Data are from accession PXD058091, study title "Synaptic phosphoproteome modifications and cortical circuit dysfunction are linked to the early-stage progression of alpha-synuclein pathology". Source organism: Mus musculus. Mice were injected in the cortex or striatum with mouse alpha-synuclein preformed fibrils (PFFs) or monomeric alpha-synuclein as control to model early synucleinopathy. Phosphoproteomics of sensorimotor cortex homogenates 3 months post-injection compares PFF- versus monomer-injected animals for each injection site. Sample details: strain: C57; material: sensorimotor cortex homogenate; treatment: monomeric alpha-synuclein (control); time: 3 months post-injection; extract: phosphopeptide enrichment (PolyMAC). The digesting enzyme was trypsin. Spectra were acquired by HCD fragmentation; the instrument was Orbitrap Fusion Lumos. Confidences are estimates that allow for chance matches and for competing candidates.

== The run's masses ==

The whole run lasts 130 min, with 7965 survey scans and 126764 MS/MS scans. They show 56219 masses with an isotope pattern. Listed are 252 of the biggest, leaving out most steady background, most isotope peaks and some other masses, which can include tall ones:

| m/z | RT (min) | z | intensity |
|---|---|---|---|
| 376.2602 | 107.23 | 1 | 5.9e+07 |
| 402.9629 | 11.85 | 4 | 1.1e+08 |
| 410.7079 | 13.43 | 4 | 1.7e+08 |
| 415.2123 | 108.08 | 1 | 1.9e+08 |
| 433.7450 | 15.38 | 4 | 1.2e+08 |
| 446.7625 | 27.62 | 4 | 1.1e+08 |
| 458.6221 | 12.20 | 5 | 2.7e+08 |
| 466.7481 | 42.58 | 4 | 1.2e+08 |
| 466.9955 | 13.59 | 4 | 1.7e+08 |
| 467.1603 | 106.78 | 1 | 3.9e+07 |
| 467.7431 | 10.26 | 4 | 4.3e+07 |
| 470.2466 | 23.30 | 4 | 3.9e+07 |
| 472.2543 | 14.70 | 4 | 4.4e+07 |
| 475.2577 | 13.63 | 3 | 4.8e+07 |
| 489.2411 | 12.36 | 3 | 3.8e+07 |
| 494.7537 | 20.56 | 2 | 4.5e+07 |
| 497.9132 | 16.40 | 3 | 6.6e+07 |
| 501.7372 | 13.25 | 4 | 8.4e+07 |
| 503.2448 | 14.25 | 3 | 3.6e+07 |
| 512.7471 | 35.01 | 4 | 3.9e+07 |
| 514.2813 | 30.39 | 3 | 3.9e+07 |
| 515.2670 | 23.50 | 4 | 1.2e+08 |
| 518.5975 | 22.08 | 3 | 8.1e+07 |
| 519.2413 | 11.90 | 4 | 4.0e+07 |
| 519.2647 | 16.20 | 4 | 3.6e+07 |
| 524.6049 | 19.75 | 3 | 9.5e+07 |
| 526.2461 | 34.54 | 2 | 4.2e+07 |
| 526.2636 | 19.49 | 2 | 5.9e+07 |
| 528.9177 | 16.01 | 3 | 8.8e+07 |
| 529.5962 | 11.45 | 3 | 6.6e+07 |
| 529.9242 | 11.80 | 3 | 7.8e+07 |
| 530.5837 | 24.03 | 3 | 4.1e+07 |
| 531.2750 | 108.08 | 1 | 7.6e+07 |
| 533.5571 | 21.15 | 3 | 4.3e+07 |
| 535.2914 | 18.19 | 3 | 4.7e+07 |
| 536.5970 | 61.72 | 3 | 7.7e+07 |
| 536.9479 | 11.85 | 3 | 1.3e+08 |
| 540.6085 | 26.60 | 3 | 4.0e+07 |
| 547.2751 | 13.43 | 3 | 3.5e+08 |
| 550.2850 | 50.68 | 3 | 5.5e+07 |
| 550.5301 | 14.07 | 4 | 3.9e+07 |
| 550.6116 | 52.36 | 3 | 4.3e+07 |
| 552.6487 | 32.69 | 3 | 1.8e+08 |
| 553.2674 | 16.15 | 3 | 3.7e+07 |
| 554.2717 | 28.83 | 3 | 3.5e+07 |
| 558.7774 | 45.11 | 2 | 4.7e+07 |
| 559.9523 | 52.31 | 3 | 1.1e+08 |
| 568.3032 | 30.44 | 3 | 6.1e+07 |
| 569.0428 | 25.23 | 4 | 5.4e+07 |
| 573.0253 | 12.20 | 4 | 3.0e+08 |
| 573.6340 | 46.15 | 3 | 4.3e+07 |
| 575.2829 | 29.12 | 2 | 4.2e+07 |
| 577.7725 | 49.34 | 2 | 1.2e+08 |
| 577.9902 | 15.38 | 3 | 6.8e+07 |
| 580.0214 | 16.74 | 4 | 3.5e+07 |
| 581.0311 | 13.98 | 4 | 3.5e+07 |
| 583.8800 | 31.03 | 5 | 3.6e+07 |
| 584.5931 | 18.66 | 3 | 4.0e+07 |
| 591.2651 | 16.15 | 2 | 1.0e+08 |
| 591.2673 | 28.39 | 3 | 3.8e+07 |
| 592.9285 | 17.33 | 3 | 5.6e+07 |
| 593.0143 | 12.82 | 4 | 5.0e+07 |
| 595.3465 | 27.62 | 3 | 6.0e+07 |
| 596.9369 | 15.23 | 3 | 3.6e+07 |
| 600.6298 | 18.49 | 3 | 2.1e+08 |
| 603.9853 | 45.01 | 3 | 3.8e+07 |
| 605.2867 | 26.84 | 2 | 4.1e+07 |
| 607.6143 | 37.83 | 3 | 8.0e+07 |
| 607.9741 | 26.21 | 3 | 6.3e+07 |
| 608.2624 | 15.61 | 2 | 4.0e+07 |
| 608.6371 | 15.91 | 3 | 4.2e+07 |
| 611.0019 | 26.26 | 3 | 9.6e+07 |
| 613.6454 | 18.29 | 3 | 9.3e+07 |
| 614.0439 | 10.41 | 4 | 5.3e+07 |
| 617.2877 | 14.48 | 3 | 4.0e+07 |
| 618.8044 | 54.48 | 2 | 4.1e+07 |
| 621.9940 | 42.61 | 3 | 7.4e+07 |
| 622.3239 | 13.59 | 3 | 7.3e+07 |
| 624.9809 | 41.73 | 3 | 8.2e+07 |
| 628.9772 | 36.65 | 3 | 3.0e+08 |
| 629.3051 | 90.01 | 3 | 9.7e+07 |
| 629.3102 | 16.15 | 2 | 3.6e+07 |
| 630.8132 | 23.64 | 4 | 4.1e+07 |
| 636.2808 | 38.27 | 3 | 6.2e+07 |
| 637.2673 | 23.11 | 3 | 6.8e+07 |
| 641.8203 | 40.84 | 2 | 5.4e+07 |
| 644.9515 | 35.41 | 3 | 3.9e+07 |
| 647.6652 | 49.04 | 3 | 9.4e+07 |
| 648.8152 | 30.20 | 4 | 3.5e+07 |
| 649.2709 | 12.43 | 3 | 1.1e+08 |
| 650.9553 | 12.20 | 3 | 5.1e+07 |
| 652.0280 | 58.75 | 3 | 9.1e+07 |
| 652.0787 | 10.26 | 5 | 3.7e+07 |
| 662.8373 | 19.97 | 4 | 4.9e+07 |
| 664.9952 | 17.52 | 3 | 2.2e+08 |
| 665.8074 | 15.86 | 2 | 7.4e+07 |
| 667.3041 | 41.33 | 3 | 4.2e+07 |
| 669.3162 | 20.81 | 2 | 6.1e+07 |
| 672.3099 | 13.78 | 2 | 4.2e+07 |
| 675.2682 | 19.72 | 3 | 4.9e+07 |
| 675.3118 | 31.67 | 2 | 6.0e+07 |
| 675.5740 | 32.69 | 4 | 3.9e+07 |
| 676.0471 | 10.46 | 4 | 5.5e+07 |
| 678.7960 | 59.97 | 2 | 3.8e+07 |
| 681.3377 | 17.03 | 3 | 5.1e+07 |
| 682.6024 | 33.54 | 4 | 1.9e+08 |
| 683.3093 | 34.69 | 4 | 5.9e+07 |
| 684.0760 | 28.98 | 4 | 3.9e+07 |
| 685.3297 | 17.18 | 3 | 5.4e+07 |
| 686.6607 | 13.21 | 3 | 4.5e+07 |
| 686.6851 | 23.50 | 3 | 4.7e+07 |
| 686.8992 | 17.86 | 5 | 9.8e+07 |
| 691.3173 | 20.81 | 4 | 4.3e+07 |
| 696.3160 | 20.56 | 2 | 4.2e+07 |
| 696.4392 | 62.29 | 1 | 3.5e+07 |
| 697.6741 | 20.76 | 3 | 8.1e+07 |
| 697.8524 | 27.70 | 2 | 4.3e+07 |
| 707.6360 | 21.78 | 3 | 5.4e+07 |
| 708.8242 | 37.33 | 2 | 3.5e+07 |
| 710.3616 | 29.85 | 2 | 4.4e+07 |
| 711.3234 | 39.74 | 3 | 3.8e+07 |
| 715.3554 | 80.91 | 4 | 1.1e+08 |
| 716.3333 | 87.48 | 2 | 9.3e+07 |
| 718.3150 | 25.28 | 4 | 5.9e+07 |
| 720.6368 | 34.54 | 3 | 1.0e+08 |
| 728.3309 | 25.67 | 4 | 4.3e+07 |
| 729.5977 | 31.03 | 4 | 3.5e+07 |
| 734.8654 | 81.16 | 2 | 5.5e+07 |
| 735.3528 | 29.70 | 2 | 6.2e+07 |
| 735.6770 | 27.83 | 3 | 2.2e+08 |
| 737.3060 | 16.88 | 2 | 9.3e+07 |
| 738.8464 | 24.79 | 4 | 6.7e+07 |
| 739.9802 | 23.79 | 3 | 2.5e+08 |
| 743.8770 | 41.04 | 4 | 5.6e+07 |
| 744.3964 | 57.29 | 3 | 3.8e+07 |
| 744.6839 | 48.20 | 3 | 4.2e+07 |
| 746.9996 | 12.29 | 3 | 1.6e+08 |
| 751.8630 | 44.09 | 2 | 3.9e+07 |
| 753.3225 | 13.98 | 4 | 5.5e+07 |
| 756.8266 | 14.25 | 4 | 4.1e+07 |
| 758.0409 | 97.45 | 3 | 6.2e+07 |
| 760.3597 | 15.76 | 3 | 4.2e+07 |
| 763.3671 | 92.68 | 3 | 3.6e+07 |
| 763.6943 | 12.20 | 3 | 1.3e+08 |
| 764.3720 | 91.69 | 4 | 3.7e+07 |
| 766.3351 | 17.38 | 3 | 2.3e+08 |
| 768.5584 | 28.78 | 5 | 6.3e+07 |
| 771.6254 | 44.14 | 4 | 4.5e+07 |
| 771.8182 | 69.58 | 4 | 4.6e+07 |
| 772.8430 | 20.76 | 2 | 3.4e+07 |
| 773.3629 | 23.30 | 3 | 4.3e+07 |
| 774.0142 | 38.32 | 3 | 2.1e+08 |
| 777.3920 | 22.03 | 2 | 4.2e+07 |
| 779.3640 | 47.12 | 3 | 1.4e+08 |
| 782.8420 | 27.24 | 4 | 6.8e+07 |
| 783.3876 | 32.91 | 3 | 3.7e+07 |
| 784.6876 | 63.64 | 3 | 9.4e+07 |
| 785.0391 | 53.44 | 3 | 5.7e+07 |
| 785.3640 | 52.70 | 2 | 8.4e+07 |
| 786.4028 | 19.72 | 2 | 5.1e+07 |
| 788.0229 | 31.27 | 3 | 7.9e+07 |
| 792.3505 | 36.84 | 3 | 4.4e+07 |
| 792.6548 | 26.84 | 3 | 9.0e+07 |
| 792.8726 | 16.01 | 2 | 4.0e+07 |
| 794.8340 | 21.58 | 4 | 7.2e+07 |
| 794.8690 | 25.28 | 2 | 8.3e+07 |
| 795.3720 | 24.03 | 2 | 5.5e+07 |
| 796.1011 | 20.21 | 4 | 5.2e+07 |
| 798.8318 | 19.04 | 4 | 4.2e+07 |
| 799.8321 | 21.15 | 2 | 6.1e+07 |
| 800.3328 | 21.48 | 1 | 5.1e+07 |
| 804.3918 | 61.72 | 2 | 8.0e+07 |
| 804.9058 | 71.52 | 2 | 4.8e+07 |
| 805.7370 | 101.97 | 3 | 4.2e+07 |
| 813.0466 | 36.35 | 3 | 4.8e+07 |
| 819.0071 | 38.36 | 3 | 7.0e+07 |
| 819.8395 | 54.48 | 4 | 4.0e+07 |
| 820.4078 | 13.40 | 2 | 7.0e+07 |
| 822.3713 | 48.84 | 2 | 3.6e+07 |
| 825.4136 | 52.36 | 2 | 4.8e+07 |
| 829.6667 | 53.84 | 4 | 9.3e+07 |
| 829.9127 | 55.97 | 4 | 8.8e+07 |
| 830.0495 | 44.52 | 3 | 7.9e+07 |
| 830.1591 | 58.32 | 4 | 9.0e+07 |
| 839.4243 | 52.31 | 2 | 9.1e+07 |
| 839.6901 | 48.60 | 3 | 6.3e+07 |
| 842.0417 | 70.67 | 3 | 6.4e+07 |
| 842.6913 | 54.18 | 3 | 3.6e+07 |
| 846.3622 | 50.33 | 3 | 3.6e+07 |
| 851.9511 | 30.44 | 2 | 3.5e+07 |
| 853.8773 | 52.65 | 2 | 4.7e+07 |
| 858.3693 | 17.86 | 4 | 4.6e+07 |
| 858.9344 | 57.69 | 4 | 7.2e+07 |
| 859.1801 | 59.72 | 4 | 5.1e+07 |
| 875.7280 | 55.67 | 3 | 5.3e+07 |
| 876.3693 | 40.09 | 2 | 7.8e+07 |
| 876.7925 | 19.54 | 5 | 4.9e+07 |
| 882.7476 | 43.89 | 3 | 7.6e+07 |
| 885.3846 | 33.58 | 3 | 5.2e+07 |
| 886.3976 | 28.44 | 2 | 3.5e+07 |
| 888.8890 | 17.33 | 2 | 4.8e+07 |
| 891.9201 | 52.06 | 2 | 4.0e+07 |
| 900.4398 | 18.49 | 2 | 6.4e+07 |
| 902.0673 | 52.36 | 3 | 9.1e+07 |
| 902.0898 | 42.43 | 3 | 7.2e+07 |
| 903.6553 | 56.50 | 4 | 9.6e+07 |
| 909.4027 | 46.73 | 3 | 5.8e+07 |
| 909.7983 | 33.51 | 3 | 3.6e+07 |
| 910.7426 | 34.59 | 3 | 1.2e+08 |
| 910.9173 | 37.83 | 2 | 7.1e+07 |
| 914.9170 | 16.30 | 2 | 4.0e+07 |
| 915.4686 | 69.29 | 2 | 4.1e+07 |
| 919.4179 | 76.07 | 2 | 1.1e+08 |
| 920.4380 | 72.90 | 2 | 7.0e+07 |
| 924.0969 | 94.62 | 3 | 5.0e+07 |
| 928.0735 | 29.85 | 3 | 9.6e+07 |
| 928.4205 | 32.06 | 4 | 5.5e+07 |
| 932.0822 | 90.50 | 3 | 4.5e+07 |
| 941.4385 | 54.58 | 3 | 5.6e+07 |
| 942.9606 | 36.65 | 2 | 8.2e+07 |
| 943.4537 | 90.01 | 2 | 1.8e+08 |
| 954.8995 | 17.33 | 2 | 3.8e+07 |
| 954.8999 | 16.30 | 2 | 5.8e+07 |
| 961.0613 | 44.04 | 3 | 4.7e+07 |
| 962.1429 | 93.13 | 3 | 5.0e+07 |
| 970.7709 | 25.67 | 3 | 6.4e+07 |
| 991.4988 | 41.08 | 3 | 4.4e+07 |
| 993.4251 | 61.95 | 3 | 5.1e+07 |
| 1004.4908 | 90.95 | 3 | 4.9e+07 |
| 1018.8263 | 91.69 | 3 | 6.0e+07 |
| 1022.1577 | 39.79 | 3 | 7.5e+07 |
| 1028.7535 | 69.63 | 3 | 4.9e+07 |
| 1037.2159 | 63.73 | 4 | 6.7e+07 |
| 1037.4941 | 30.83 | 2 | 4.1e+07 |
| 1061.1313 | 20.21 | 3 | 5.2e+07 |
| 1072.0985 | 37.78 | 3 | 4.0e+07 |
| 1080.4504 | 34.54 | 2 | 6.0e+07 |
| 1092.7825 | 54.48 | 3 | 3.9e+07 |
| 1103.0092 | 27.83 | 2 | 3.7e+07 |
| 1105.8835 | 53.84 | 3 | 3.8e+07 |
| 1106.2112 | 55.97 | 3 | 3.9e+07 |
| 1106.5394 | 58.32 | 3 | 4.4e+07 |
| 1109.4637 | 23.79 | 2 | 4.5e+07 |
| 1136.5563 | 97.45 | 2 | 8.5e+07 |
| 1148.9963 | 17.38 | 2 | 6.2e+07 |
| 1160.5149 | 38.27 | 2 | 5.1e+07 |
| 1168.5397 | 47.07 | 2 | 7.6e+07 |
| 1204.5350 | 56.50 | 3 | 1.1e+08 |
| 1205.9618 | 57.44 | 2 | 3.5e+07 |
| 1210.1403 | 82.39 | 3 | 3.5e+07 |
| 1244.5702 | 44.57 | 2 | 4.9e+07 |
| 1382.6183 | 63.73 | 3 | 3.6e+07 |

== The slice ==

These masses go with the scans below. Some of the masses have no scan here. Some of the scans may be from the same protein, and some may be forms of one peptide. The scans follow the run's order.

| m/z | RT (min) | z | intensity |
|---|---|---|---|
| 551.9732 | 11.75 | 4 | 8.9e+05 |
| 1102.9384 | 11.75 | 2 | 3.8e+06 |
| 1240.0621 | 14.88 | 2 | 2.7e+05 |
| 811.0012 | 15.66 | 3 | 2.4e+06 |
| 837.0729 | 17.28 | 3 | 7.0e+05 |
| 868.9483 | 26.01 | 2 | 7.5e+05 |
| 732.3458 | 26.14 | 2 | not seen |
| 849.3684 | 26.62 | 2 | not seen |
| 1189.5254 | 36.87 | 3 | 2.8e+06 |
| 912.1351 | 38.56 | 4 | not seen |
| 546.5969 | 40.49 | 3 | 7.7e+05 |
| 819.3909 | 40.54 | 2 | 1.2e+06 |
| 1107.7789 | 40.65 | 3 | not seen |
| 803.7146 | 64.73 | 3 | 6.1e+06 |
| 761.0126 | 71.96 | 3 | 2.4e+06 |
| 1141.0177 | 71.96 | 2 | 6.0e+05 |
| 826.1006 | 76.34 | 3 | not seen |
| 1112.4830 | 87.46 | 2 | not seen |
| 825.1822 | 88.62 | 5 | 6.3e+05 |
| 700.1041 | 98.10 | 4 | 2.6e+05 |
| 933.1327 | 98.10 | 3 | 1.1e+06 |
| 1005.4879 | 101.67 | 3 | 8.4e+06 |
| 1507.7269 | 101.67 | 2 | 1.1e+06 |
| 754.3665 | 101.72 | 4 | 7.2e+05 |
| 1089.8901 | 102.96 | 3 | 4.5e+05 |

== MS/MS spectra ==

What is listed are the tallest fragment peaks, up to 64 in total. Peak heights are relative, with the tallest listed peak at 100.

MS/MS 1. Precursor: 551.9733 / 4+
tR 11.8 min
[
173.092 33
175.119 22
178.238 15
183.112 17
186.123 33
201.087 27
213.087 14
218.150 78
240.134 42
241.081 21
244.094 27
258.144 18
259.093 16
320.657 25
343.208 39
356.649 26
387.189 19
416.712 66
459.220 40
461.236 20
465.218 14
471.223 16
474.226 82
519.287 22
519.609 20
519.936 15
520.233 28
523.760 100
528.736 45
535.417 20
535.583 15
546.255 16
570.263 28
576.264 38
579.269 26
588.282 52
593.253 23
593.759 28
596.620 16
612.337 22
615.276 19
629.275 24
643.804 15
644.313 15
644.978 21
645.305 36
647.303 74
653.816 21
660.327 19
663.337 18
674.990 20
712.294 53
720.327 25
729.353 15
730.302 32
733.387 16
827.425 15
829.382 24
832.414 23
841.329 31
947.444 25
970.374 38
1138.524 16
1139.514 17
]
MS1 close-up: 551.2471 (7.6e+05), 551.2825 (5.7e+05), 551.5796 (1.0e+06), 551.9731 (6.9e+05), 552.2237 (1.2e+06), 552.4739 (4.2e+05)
Putative IDs:
- KGTGDC[+57.0215]S[+79.9663]DEEVDGKADGADAK, good, 95%
Peak assignments:
186.123: b(2)
218.150: y(2)
244.094: int ADG
387.189: y(4)-NH3
416.712: y(9)^2+
459.220: b(5)
461.236: y(5)
465.218: y(10)-H2O^2+
474.226: y(10)^2+
523.760: y(11)^2+
576.264: y(6)
588.282: y(12)^2+
643.804: y(13)-H2O^2+
647.303: y(7)
832.414: y(9)
947.444: y(10)

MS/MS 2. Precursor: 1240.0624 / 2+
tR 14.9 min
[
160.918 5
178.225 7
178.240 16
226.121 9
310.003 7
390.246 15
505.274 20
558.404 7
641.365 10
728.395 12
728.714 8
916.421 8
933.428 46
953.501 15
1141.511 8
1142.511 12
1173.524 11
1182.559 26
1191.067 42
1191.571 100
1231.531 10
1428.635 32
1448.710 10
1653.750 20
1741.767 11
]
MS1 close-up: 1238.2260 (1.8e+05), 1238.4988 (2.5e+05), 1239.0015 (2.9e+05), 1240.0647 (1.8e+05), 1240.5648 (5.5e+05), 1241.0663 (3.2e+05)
Putative IDs:
- KLAAGAESPQPASGNS[+79.9663]PSEDDRSK, good, 85%
Peak assignments:
226.121: int PQ
390.246: y(3)
505.274: y(4)
641.365: b(7)
728.395: b(8)
933.428: y(8)
953.501: b(10)
1173.524: y(11)-H3PO4
1191.067: precursor-H3PO4^2+
1191.571: precursor-H3PO4^2+ M+1
1428.635: y(14)-H3PO4
1448.710: b(16)-H3PO4
1653.750: y(16)-H3PO4

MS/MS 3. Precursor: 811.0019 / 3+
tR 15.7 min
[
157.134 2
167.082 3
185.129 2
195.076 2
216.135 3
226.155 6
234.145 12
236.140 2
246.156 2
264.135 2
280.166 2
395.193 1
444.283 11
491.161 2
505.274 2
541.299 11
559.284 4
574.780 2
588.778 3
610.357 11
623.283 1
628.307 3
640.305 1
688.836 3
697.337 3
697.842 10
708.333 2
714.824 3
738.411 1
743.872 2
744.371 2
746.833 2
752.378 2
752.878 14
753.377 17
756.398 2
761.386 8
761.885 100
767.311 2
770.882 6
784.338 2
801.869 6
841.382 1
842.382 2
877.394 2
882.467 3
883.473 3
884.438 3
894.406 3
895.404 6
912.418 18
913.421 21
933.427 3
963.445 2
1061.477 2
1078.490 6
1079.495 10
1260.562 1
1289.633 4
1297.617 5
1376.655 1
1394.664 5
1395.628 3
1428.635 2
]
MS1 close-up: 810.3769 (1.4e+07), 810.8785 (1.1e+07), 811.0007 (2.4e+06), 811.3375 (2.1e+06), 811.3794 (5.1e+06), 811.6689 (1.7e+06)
Putative IDs:
- LAAGAES[+79.9663]PQPASGNS[+79.9663]PSEDDRSK, fair, 80%
- LAAGAES[+79.9663]PQPAS[+79.9663]GNSPSEDDRSK, speculative, 10%
Peak assignments (top candidate):
157.134: a(2)
185.129: b(2)
216.135: y(2)-H2O
234.145: y(2)
505.274: y(4)
714.824: y(14)-H3PO4^2+
933.427: y(8)
1260.562: y(12)-H3PO4
1428.635: y(14)-H3PO4

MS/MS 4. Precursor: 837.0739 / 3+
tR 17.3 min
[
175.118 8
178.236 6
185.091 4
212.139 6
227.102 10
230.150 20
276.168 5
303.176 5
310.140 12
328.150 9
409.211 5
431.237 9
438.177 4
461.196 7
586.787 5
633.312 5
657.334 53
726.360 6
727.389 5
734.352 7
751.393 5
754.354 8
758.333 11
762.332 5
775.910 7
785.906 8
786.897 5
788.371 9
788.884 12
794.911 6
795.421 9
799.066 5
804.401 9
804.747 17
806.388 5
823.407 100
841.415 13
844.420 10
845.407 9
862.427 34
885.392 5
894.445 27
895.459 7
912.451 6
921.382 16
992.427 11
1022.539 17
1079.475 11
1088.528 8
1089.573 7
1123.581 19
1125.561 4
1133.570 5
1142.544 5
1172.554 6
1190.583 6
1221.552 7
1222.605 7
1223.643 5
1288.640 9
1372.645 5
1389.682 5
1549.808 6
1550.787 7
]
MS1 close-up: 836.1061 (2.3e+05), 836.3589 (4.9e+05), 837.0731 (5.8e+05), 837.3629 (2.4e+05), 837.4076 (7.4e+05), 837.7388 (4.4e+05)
Putative IDs:
- KTGTSGTTQPETVTKAPS[+79.9663]PEQQR, firm, 99%
Peak assignments:
175.118: y(1)
212.139: b(2)-H2O
227.102: int PE
230.150: b(2)
303.176: y(2)
310.140: int PET-H2O
328.150: int PET
431.237: y(3)
461.196: y(7)^2+
633.312: b(7)
657.334: y(5)
726.360: y(6)-H3PO4
785.906: b(16)-H2O^2+
794.911: b(16)^2+
804.401: precursor-H3PO4^3+
823.407: y(7)-H3PO4
844.420: b(9)-H2O
845.407: b(9)-NH3
862.427: b(9)
894.445: y(8)-H3PO4
921.382: y(7)
992.427: y(8)
1022.539: y(9)-H3PO4
1088.528: b(11)
1123.581: y(10)-H3PO4
1172.554: b(12)-NH3
1221.552: y(10)
1288.640: b(13)
1372.645: b(14)-NH3
1389.682: b(14)
1549.808: y(14)-H3PO4

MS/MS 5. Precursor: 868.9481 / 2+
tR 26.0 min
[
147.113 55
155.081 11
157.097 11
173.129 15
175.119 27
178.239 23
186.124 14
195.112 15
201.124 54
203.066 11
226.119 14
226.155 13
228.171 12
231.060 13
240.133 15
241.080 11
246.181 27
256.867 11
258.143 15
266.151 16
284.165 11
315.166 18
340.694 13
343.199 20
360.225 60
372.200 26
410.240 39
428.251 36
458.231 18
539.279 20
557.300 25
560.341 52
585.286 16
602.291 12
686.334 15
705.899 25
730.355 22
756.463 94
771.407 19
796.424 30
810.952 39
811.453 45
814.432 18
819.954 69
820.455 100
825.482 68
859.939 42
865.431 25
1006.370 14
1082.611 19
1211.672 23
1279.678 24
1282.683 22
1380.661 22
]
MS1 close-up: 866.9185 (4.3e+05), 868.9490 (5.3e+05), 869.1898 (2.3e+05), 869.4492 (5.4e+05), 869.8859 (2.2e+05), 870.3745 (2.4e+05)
Putative IDs:
- EVKAEEKS[+79.9663]PVSINVK, firm, 99%
Peak assignments:
147.113: y(1)
201.124: a(2)
228.171: y(2)-H2O
240.133: int EK-H2O
246.181: y(2)
258.143: int EK
315.166: int SIN
343.199: y(3)-NH3
360.225: y(3)
410.240: b(4)-H2O
428.251: b(4)
539.279: b(5)-H2O
560.341: y(5)
686.334: b(6)
705.899: y(13)-H3PO4^2+
756.463: y(7)
796.424: b(7)-H2O
814.432: b(7)
819.954: precursor-H3PO4^2+
820.455: precursor-H3PO4^2+ M+1
825.482: y(8)-H3PO4
859.939: precursor-H2O^2+
1211.672: y(11)-H3PO4

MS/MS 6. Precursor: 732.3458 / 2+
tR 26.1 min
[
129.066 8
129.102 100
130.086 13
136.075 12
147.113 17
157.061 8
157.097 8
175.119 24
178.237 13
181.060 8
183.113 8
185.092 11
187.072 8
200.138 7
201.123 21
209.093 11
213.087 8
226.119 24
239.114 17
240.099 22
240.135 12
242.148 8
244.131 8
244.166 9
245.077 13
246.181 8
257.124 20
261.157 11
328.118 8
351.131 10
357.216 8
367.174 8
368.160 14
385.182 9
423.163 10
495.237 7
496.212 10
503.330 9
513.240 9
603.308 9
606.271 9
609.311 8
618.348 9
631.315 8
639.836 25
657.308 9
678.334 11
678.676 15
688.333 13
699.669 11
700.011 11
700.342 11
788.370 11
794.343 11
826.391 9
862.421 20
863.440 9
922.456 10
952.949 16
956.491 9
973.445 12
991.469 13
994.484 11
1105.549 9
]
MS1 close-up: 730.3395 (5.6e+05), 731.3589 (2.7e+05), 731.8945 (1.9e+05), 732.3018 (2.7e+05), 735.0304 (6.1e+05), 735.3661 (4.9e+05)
Putative IDs: not identified

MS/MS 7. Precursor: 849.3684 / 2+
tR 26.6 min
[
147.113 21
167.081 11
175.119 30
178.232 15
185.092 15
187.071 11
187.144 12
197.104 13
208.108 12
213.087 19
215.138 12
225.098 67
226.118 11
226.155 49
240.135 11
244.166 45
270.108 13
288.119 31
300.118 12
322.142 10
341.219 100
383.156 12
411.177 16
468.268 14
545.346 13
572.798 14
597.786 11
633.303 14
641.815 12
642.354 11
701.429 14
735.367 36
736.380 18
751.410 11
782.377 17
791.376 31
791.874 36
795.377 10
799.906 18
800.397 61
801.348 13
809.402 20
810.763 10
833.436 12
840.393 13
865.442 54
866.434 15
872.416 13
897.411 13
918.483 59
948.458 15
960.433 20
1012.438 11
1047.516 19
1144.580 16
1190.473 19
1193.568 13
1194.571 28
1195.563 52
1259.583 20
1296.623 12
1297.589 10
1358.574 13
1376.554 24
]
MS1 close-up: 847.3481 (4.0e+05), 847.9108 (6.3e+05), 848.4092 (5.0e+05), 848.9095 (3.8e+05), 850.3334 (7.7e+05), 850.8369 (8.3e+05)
Putative IDs:
- [-17.0265]-QTSSS[+79.9663]PEGC[+57.0215]GVEIKR, tentative, 55%
- [-17.0265]-QTSS[+79.9663]SPEGC[+57.0215]GVEIKR, tentative, 40%
Peak assignments (top candidate):
175.119: y(1)
185.092: a(2)
213.087: b(2)
300.118: b(3)
545.346: y(4)
572.798: y(10)^2+
701.429: y(6)
918.483: y(8)
1047.516: y(9)
1144.580: y(10)

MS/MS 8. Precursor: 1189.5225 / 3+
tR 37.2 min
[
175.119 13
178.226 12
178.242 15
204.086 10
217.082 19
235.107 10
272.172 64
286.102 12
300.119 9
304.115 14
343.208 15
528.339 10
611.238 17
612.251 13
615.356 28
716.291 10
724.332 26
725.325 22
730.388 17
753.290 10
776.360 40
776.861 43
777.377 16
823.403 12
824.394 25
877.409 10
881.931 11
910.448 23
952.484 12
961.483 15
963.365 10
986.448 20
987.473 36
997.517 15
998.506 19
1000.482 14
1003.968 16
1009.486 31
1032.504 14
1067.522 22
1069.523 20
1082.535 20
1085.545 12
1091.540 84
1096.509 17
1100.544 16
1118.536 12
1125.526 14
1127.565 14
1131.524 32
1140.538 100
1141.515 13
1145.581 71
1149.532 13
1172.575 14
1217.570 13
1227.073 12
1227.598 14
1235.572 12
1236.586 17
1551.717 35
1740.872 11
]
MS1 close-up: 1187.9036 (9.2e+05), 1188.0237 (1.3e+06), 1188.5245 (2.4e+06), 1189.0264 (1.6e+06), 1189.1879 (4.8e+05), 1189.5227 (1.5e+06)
Putative IDs:
- TDSFSNTASS[+79.9663]PDATSPTGPLPSDQHQEDSGKAPR picked at isotope +1, speculative, 25%
- TDSFSNTASSPDATS[+79.9663]PTGPLPSDQHQEDSGKAPR picked at isotope +1, speculative, 25%
- TDSFSNTAS[+79.9663]SPDATSPTGPLPSDQHQEDSGKAPR picked at isotope +1, speculative, 10%
- TDSFSNT[+79.9663]ASSPDATSPTGPLPSDQHQEDSGKAPR picked at isotope +1, speculative, 5%
Peak assignments (top candidate):
175.119: y(1)
217.082: b(2)
272.172: y(2)
286.102: b(3)-H2O
300.119: int PSD
304.115: b(3)
343.208: y(3)
615.356: y(6)
730.388: y(7)
776.360: y(14)^2+
776.861: y(14)^2+ M+1
824.394: y(15)-NH3^2+
987.473: y(9)
1000.482: y(19)-NH3^2+
1235.572: y(11)-NH3
1236.586: y(11)-NH3 M+1
1551.717: y(14)

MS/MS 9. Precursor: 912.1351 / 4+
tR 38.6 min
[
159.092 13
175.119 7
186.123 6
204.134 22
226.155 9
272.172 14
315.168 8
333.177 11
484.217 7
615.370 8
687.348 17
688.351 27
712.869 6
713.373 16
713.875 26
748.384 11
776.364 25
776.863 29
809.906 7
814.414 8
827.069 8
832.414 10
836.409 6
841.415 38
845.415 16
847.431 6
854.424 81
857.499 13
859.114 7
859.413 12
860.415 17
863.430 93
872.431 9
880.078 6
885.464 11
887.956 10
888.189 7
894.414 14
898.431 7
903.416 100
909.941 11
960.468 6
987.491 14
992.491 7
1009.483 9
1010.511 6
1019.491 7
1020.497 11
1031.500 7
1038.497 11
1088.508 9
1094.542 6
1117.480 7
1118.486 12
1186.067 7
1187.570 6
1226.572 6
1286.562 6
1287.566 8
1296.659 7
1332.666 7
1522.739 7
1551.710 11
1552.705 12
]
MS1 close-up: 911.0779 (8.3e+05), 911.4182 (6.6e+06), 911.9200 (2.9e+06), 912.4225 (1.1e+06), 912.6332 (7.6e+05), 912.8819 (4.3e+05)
Putative IDs: no peptide assigned

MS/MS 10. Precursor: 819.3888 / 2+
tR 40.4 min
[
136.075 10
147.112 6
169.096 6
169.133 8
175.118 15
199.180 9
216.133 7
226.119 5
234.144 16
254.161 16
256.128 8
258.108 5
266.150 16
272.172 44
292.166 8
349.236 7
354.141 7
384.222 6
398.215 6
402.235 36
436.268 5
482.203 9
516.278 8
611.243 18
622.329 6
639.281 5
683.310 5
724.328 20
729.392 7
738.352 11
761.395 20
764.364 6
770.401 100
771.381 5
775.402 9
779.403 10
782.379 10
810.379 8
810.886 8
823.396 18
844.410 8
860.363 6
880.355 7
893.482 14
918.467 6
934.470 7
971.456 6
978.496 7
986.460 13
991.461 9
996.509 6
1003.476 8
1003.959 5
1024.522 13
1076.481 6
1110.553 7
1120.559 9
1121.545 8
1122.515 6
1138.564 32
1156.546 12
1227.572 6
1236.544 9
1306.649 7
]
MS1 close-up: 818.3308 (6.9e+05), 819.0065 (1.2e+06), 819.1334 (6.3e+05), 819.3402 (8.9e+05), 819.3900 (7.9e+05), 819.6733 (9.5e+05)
Putative IDs:
- RPIS[+79.9663]ADSAIMNPASK, firm, 98%
Peak assignments:
147.112: y(1)
169.096: int PA
216.133: y(2)-H2O
234.144: y(2)
254.161: b(2)
256.128: int PAS
349.236: b(3)-H2O
384.222: y(4)-H2O
402.235: y(4)
436.268: b(4)-H3PO4
516.278: y(5)
622.329: b(6)-H3PO4
770.401: precursor-H3PO4^2+
810.379: precursor-H2O^2+
810.886: precursor-H2O^2+ M+1
860.363: b(8)-H2O
893.482: b(9)-H3PO4
918.467: y(9)
991.461: b(9)
1024.522: b(10)-H3PO4
1138.564: b(11)-H3PO4
1236.544: b(11)
1306.649: b(13)-H3PO4

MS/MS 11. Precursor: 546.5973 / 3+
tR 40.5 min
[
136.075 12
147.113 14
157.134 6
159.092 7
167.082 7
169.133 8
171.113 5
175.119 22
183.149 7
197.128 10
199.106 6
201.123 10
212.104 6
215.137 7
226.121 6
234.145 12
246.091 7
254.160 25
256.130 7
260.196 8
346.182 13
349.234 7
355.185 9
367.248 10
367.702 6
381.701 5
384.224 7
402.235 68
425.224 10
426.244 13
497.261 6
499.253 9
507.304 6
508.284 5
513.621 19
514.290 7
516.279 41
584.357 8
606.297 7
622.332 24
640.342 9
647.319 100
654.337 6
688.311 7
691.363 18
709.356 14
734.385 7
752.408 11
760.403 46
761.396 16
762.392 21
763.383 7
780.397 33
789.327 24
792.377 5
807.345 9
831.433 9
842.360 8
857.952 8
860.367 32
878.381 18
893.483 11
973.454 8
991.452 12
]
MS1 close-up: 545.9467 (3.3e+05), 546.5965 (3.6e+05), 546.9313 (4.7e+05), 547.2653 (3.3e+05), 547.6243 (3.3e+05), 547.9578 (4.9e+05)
Same neutral mass as scan 10, at another charge and at about the same time. The peaks in common include that scan's b(2), b(9), y(1), y(2), y(4) and y(5).
Putative IDs:
- RPIS[+79.9663]ADSAIMNPASK, firm, 99%
Peak assignments:
147.113: y(1)
175.119: b(3)-H2O^2+
212.104: int NP
234.145: y(2)
246.091: int MN
254.160: b(2)
256.130: int PAS
349.234: b(3)-H2O
355.185: b(7)-H3PO4^2+
367.248: b(3)
384.224: y(4)-H2O
402.235: y(4)
499.253: y(5)-NH3
507.304: b(5)-H3PO4
516.279: y(5)
622.332: b(6)-H3PO4
647.319: y(6)
709.356: b(7)-H3PO4
760.403: y(7)
780.397: b(8)-H3PO4
789.327: b(7)-H2O
807.345: b(7)
831.433: y(8)
860.367: b(8)-H2O
878.381: b(8)
893.483: b(9)-H3PO4
973.454: b(9)-H2O
991.452: b(9)

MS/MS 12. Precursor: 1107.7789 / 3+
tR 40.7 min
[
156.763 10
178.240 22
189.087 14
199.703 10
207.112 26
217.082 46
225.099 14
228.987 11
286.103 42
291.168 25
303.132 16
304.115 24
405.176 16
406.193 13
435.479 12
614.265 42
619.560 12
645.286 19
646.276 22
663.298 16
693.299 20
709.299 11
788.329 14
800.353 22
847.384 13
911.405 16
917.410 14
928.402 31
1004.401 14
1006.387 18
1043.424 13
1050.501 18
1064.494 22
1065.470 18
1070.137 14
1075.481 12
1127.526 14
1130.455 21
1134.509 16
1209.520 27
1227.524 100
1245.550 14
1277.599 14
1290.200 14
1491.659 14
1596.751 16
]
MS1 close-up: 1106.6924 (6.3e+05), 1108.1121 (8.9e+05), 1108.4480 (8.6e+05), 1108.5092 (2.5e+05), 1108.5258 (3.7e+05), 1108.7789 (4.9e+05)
Putative IDs:
- TDSFSNTASS[+79.9663]PDATS[+79.9663]PTGPLPSDQHQEDSGK, speculative, 25%
- TDSFSNTAS[+79.9663]SPDATS[+79.9663]PTGPLPSDQHQEDSGK, speculative, 10%
- TDSFSNTASSPDATS[+79.9663]PT[+79.9663]GPLPSDQHQEDSGK, speculative, 5%
- TDSFSNTAS[+79.9663]S[+79.9663]PDATSPTGPLPSDQHQEDSGK, speculative, 5%
Peak assignments (top candidate):
189.087: a(2)
217.082: b(2)
286.103: b(3)-H2O
291.168: y(3)
303.132: int SNT
304.115: b(3)
406.193: y(4)
614.265: y(11)^2+
645.286: y(6)-H2O
646.276: y(6)-NH3
663.298: y(6)
693.299: int PSDQHQ
800.353: y(7)
928.402: y(8)
1043.424: y(9)
1130.455: y(10)
1209.520: y(11)-H2O
1227.524: y(11)

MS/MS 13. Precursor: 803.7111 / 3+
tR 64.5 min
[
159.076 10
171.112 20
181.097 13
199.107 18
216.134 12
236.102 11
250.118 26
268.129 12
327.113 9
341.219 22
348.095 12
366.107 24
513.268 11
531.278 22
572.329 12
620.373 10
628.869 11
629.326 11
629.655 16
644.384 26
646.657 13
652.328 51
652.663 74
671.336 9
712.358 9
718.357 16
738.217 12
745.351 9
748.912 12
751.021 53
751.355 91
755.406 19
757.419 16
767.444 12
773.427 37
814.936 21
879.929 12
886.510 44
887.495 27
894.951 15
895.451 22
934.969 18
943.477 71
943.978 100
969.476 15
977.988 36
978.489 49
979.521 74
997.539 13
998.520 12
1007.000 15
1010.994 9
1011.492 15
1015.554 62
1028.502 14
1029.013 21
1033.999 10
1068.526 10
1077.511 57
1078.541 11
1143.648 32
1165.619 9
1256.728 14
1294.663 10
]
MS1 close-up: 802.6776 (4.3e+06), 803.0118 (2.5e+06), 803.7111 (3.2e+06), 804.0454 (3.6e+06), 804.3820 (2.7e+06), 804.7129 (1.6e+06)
Putative IDs:
- SAPTS[+79.9663]PC[+57.0215]DQELKELENNIRK, firm, 98%
Peak assignments:
159.076: b(2)
348.095: int PTS[+79.9663]-H2O
366.107: int PTS[+79.9663]
572.329: y(9)^2+
628.869: y(10)^2+
644.384: y(5)
738.217: int PTS[+79.9663]PC[+57.0215]D
748.912: y(12)-NH3^2+
751.021: y(18)^3+
751.355: y(18)^3+ M+1
757.419: y(12)^2+
773.427: y(6)
814.936: y(13)^2+
886.510: y(7)
894.951: y(14)^2+
895.451: y(14)^2+ M+1
934.969: y(15)-NH3^2+
943.477: y(15)^2+
943.978: y(15)^2+ M+1
977.988: y(16)-H3PO4^2+
978.489: y(16)-H3PO4^2+ M+1
997.539: y(8)-H2O
998.520: y(8)-NH3
1015.554: y(8)
1028.502: y(17)-H3PO4^2+
1143.648: y(9)
1256.728: y(10)

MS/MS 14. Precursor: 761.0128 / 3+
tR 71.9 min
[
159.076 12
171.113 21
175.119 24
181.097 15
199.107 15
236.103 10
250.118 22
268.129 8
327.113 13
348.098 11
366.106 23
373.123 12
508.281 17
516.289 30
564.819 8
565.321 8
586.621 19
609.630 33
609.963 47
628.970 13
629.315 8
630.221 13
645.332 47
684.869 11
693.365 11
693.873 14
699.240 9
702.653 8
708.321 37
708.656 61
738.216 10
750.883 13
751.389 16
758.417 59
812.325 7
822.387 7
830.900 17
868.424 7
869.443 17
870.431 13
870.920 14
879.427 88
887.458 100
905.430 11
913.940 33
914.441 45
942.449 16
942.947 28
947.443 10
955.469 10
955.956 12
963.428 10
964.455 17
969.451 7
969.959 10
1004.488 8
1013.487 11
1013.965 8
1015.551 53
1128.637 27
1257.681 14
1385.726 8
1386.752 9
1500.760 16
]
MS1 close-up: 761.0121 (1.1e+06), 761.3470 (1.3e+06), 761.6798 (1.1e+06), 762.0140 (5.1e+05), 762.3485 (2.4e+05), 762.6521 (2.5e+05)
Compared with scan 13, the neutral mass is about 128.09 Da lighter. Recurring here: that scan's b(2). Moved by the same mass: that scan's y(5) to 516.289 (y(4) here), y(6) to 645.332 (y(5) here), y(7) to 758.417 (y(6) here), y(8) to 887.458 (y(7) here), y(9) to 1015.551 (y(8) here).
Putative IDs:
- SAPTS[+79.9663]PC[+57.0215]DQELKELENNIR, firm, 98%
Peak assignments:
159.076: b(2)
171.113: int PT-CO
175.119: y(1)
181.097: int PT-H2O
199.107: int PT
348.098: int PTS[+79.9663]-H2O
366.106: int PTS[+79.9663]
508.281: y(8)^2+
516.289: y(4)
564.819: y(9)^2+
565.321: y(9)^2+ M+1
630.221: int PC[+57.0215]DQE
645.332: y(5)
693.365: y(11)^2+
693.873: y(11)^2+ M+1
708.321: y(17)^3+
708.656: y(17)^3+ M+1
738.216: int PTS[+79.9663]PC[+57.0215]D
750.883: y(12)^2+
751.389: y(12)^2+ M+1
758.417: y(6)
822.387: y(13)-NH3^2+
830.900: y(13)^2+
869.443: y(7)-H2O
870.431: y(7)-NH3
870.920: y(14)-NH3^2+
879.427: y(14)^2+
887.458: y(7)
913.940: y(15)-H3PO4^2+
914.441: y(15)-H3PO4^2+ M+1
964.455: y(16)-H3PO4^2+
1015.551: y(8)
1128.637: y(9)
1257.681: y(10)
1385.726: y(11)
1500.760: y(12)

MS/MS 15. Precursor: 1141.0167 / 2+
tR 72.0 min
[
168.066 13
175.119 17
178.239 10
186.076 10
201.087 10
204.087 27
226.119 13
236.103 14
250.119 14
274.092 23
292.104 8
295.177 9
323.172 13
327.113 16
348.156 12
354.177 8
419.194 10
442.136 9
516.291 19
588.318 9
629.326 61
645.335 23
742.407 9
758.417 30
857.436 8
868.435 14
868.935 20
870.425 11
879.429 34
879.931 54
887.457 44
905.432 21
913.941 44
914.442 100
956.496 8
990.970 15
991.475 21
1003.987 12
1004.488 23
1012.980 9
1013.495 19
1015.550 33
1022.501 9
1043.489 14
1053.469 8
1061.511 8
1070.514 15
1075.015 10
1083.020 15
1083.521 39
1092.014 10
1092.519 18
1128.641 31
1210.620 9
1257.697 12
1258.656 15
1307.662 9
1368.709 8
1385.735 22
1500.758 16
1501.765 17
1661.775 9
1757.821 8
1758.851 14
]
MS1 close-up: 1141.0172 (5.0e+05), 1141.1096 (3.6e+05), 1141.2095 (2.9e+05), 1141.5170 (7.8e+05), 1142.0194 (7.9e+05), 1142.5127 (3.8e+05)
The same neutral mass as scan 14, at another charge and at about the same time. Recurring here: scan 14's y(6), y(7), y(8), y(9), y(10), y(11), y(12) and y(14)^2+.
Putative IDs:
- SAPTS[+79.9663]PC[+57.0215]DQELKELENNIR, good, 90%
Peak assignments:
175.119: y(1)
516.291: y(4)
645.335: y(5)
758.417: y(6)
870.425: y(7)-NH3
879.429: y(14)^2+
879.931: y(14)^2+ M+1
887.457: y(7)
913.941: y(15)-H3PO4^2+
1012.980: y(17)-H3PO4^2+
1015.550: y(8)
1053.469: y(17)-NH3^2+
1092.014: precursor-H3PO4^2+
1092.519: precursor-H3PO4^2+ M+1
1128.641: y(9)
1257.697: y(10)
1368.709: y(11)-NH3
1385.735: y(11)
1500.758: y(12)
1501.765: y(12) M+1
1757.821: y(14)

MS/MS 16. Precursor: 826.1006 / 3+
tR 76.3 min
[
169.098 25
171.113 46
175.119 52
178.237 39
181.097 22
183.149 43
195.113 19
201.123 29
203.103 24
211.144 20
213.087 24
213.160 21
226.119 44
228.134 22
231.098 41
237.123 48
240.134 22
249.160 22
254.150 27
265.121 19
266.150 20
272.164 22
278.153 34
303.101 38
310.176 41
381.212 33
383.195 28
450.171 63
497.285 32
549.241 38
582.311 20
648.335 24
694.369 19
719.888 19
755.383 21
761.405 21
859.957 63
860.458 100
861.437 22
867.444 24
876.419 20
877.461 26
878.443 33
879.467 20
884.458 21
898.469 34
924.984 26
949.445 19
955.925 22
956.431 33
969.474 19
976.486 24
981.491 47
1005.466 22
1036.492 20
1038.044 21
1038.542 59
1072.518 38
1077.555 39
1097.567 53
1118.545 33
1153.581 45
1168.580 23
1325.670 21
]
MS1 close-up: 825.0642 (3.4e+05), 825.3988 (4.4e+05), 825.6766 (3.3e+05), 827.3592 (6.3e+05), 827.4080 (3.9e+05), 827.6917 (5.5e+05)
Putative IDs:
- AVTELNEPLSNEDRNLLSVAYK picked at isotope +1, good, 90%
Peak assignments:
171.113: b(2)
254.150: b(3)-H2O
272.164: b(3)
310.176: y(2)
381.212: y(3)
383.195: b(4)-H2O
859.957: y(15)^2+
860.458: y(15)^2+ M+1
981.491: y(17)^2+
1038.044: y(18)^2+
1038.542: y(18)^2+ M+1
1168.580: b(11)

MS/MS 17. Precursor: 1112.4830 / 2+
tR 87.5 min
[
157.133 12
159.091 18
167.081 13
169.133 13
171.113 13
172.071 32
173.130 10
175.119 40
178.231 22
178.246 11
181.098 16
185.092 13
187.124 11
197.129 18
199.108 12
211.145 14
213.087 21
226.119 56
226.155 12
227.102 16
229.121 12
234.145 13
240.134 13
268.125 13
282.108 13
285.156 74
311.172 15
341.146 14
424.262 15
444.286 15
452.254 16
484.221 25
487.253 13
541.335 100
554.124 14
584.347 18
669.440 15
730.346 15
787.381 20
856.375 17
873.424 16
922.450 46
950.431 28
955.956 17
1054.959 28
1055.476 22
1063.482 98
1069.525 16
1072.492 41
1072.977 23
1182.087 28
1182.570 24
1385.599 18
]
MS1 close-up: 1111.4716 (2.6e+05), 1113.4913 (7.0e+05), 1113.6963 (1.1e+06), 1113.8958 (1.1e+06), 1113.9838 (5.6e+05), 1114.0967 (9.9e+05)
Putative IDs: no confident match

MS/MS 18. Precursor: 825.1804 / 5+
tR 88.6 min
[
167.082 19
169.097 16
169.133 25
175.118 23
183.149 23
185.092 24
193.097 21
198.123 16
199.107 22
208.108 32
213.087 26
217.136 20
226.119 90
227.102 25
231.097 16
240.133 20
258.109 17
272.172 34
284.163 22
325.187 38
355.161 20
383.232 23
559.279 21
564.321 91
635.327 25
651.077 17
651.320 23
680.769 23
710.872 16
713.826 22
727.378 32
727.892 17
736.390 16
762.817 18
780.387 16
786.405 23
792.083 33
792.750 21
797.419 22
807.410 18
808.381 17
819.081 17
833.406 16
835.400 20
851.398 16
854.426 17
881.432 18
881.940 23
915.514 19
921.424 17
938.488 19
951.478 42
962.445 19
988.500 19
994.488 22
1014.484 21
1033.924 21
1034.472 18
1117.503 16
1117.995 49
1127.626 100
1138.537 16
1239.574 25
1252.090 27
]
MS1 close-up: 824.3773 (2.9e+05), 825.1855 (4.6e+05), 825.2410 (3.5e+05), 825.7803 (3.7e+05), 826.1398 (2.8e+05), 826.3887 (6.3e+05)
Putative IDs:
- IMNQASEFYLASS[+79.9663]PPSGSFMDDSAMHIPPGLKPHPER, speculative, 25%
- IMNQASEFY[+79.9663]LASSPPSGSFMDDSAMHIPPGLKPHPER, speculative, 15%
- IMNQASEFYLAS[+79.9663]SPPSGSFMDDSAMHIPPGLKPHPER, speculative, 10%
- IMNQAS[+79.9663]EFYLASSPPSGSFMDDSAMHIPPGLKPHPER, speculative, 5%
Peak assignments (top candidate):
175.118: y(1)
217.136: a(2)
564.321: y(10)^2+
635.327: y(5)
915.514: y(8)-H2O
921.424: b(8)
1014.484: y(18)^2+
1127.626: y(10)
1252.090: y(23)^2+

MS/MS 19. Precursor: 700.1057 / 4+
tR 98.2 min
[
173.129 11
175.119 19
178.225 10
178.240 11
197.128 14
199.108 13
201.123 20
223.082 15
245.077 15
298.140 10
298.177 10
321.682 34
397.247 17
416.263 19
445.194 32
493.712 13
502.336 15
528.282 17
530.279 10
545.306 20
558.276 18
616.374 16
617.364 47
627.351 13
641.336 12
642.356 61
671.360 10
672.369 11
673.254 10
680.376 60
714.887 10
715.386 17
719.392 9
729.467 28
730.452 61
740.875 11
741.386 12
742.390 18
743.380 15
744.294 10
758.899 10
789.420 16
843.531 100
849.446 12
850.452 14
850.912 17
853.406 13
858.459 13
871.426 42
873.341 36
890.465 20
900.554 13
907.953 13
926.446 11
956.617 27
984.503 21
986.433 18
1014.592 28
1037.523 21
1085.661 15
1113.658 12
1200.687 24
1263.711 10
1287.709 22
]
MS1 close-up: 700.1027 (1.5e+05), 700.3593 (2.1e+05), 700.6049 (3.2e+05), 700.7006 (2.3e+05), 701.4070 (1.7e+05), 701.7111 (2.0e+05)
Putative IDs:
- TPVVMVDEILSSS[+79.9663]PPKFTFPEAGLR, good, 95%
Peak assignments:
175.119: y(1)
199.108: b(2)
298.140: int PEA
298.177: b(3)
321.682: y(6)^2+
397.247: b(4)
416.263: y(4)
528.282: b(5)
545.306: y(5)
627.351: b(6)
641.336: int PVVMVD
642.356: y(6)
671.360: y(12)-H2O^2+
680.376: y(12)^2+
714.887: y(13)-H3PO4^2+
715.386: y(13)-H3PO4^2+ M+1
742.390: b(7)
789.420: y(7)
850.912: y(15)^2+
853.406: b(8)-H2O
858.459: y(16)-H3PO4^2+
871.426: b(8)
890.465: y(8)
984.503: b(9)
1037.523: y(9)

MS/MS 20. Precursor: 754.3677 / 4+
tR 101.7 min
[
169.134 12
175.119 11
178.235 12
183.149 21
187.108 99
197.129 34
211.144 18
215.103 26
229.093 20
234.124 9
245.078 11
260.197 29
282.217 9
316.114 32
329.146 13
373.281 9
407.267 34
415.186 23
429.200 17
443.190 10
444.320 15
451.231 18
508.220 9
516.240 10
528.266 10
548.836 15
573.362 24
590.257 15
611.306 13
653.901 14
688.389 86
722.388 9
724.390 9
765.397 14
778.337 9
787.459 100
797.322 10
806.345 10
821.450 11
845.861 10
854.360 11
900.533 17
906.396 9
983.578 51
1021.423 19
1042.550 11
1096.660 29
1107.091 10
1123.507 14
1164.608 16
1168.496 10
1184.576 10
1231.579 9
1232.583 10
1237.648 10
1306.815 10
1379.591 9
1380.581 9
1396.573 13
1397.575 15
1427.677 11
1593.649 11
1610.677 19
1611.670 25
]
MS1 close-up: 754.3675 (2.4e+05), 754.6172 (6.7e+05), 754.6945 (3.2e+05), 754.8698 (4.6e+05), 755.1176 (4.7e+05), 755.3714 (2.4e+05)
Putative IDs:
- DVNNFDQDFTREEPILT[+79.9663]LVDEAIIK, firm, 99%
Peak assignments:
183.149: int PI-CO
187.108: a(2)
211.144: int PI
215.103: b(2)
229.093: int NN
245.078: int DE
260.197: y(2)
316.114: int DEA
329.146: b(3)
373.281: y(3)
415.186: int VDEA
429.200: int DEAI
443.190: b(4)
444.320: y(4)
516.240: int TREE
548.836: y(10)-H3PO4^2+
573.362: y(5)
590.257: b(5)
653.901: y(12)-H3PO4^2+
688.389: y(6)
787.459: y(7)
797.322: b(13)-NH3^2+
845.861: b(14)-NH3^2+
854.360: b(14)^2+
900.533: y(8)
983.578: y(9)-H3PO4
1096.660: y(10)-H3PO4
1237.648: y(21)-H3PO4^2+
1593.649: b(13)-NH3
1610.677: b(13)
1611.670: b(13) M+1

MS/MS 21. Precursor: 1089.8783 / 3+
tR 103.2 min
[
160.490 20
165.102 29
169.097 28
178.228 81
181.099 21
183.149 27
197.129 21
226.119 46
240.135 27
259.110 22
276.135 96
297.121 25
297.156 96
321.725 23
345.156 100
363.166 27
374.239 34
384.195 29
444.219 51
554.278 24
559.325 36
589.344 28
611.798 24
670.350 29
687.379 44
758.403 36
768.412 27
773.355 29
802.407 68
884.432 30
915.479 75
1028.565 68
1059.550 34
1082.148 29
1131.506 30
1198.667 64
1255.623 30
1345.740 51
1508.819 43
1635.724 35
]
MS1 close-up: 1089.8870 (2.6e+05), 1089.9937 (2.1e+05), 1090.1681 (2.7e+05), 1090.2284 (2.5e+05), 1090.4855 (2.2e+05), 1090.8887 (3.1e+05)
Putative IDs:
- FQSVPAQPGQTS[+79.9663]PLLQYFGILLDQGQLNK, fair, 75%
- FQSVPAQPGQT[+79.9663]SPLLQYFGILLDQGQLNK, speculative, 10%
Peak assignments (top candidate):
169.097: int PA
197.129: int VP
226.119: int QP
259.110: b(2)-NH3
276.135: b(2)
297.156: int PAQ
345.156: b(3)-H2O
363.166: b(3)
374.239: y(3)
444.219: b(4)-H2O
559.325: y(5)
670.350: y(6)-NH3
687.379: y(6)
802.407: y(7)
915.479: y(8)
1028.565: y(9)
1198.667: y(11)
1255.623: y(22)^2+
1345.740: y(12)
1508.819: y(13)

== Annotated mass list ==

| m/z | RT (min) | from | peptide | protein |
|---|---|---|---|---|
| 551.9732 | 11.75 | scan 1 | KGTGDC[+57.0215]S[+79.9663]DEEVDGKADGADAK | Myh9 |
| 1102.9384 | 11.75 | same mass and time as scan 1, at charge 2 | KGTGDC[+57.0215]S[+79.9663]DEEVDGKADGADAK | Myh9 |
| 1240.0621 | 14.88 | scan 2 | KLAAGAESPQPASGNS[+79.9663]PSEDDRSK | Prkce |
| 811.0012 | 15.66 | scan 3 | LAAGAES[+79.9663]PQPASGNS[+79.9663]PSEDDRSK (site uncertain) | Prkce |
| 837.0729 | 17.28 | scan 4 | KTGTSGTTQPETVTKAPS[+79.9663]PEQQR | Apc2 |
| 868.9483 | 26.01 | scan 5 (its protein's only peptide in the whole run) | EVKAEEKS[+79.9663]PVSINVK | Ccnl1 (rests on one peptide) |
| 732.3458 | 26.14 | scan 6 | not assigned | - |
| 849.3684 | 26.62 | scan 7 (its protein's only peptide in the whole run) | [-17.0265]-QTSSS[+79.9663]PEGC[+57.0215]GVEIKR (site uncertain) | Ercc4 (rests on one peptide) |
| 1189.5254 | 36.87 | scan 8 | TDSFSNTASS[+79.9663]PDATSPTGPLPSDQHQEDSGKAPR picked at isotope +1 (only a guess) | Arhgap25, if the peptide is right |
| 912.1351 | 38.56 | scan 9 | not assigned | - |
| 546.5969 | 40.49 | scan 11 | RPIS[+79.9663]ADSAIMNPASK | Cltc |
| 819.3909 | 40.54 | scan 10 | RPIS[+79.9663]ADSAIMNPASK | Cltc |
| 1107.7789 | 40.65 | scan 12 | TDSFSNTASS[+79.9663]PDATS[+79.9663]PTGPLPSDQHQEDSGK (only a guess) | Arhgap25, if the peptide is right |
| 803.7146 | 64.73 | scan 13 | SAPTS[+79.9663]PC[+57.0215]DQELKELENNIRK | Prkce |
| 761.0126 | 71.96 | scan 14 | SAPTS[+79.9663]PC[+57.0215]DQELKELENNIR | Prkce |
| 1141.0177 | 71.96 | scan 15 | SAPTS[+79.9663]PC[+57.0215]DQELKELENNIR | Prkce |
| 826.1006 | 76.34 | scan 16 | AVTELNEPLSNEDRNLLSVAYK picked at isotope +1 | Ywhah |
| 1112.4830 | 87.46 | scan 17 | not assigned | - |
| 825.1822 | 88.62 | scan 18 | IMNQASEFYLASS[+79.9663]PPSGSFMDDSAMHIPPGLKPHPER (only a guess) | Prkaa2, if the peptide is right |
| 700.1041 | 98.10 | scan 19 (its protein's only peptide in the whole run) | TPVVMVDEILSSS[+79.9663]PPKFTFPEAGLR | Slc24a4 (rests on one peptide) |
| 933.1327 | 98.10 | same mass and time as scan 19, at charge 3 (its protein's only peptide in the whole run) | TPVVMVDEILSSS[+79.9663]PPKFTFPEAGLR | Slc24a4 (rests on one peptide) |
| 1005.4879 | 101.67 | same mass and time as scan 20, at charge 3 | DVNNFDQDFTREEPILT[+79.9663]LVDEAIIK | Prkce |
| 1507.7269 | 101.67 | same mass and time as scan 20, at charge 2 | DVNNFDQDFTREEPILT[+79.9663]LVDEAIIK | Prkce |
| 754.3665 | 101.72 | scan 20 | DVNNFDQDFTREEPILT[+79.9663]LVDEAIIK | Prkce |
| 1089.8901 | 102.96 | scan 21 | FQSVPAQPGQTS[+79.9663]PLLQYFGILLDQGQLNK (site uncertain) | Cltc |

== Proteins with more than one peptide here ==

- Scans 2, 3, 13, 14, 15 and 20: 5 peptides of Protein kinase C epsilon type (Prkce, P16054). These scans cover residues 322-365 and 694-718 of its 737 residues.
- Scans 10, 11 and 21: 2 peptides of Clathrin heavy chain 1 (Cltc, Q68FD5). These scans cover residues 64-78 and 401-429 of its 1675 residues.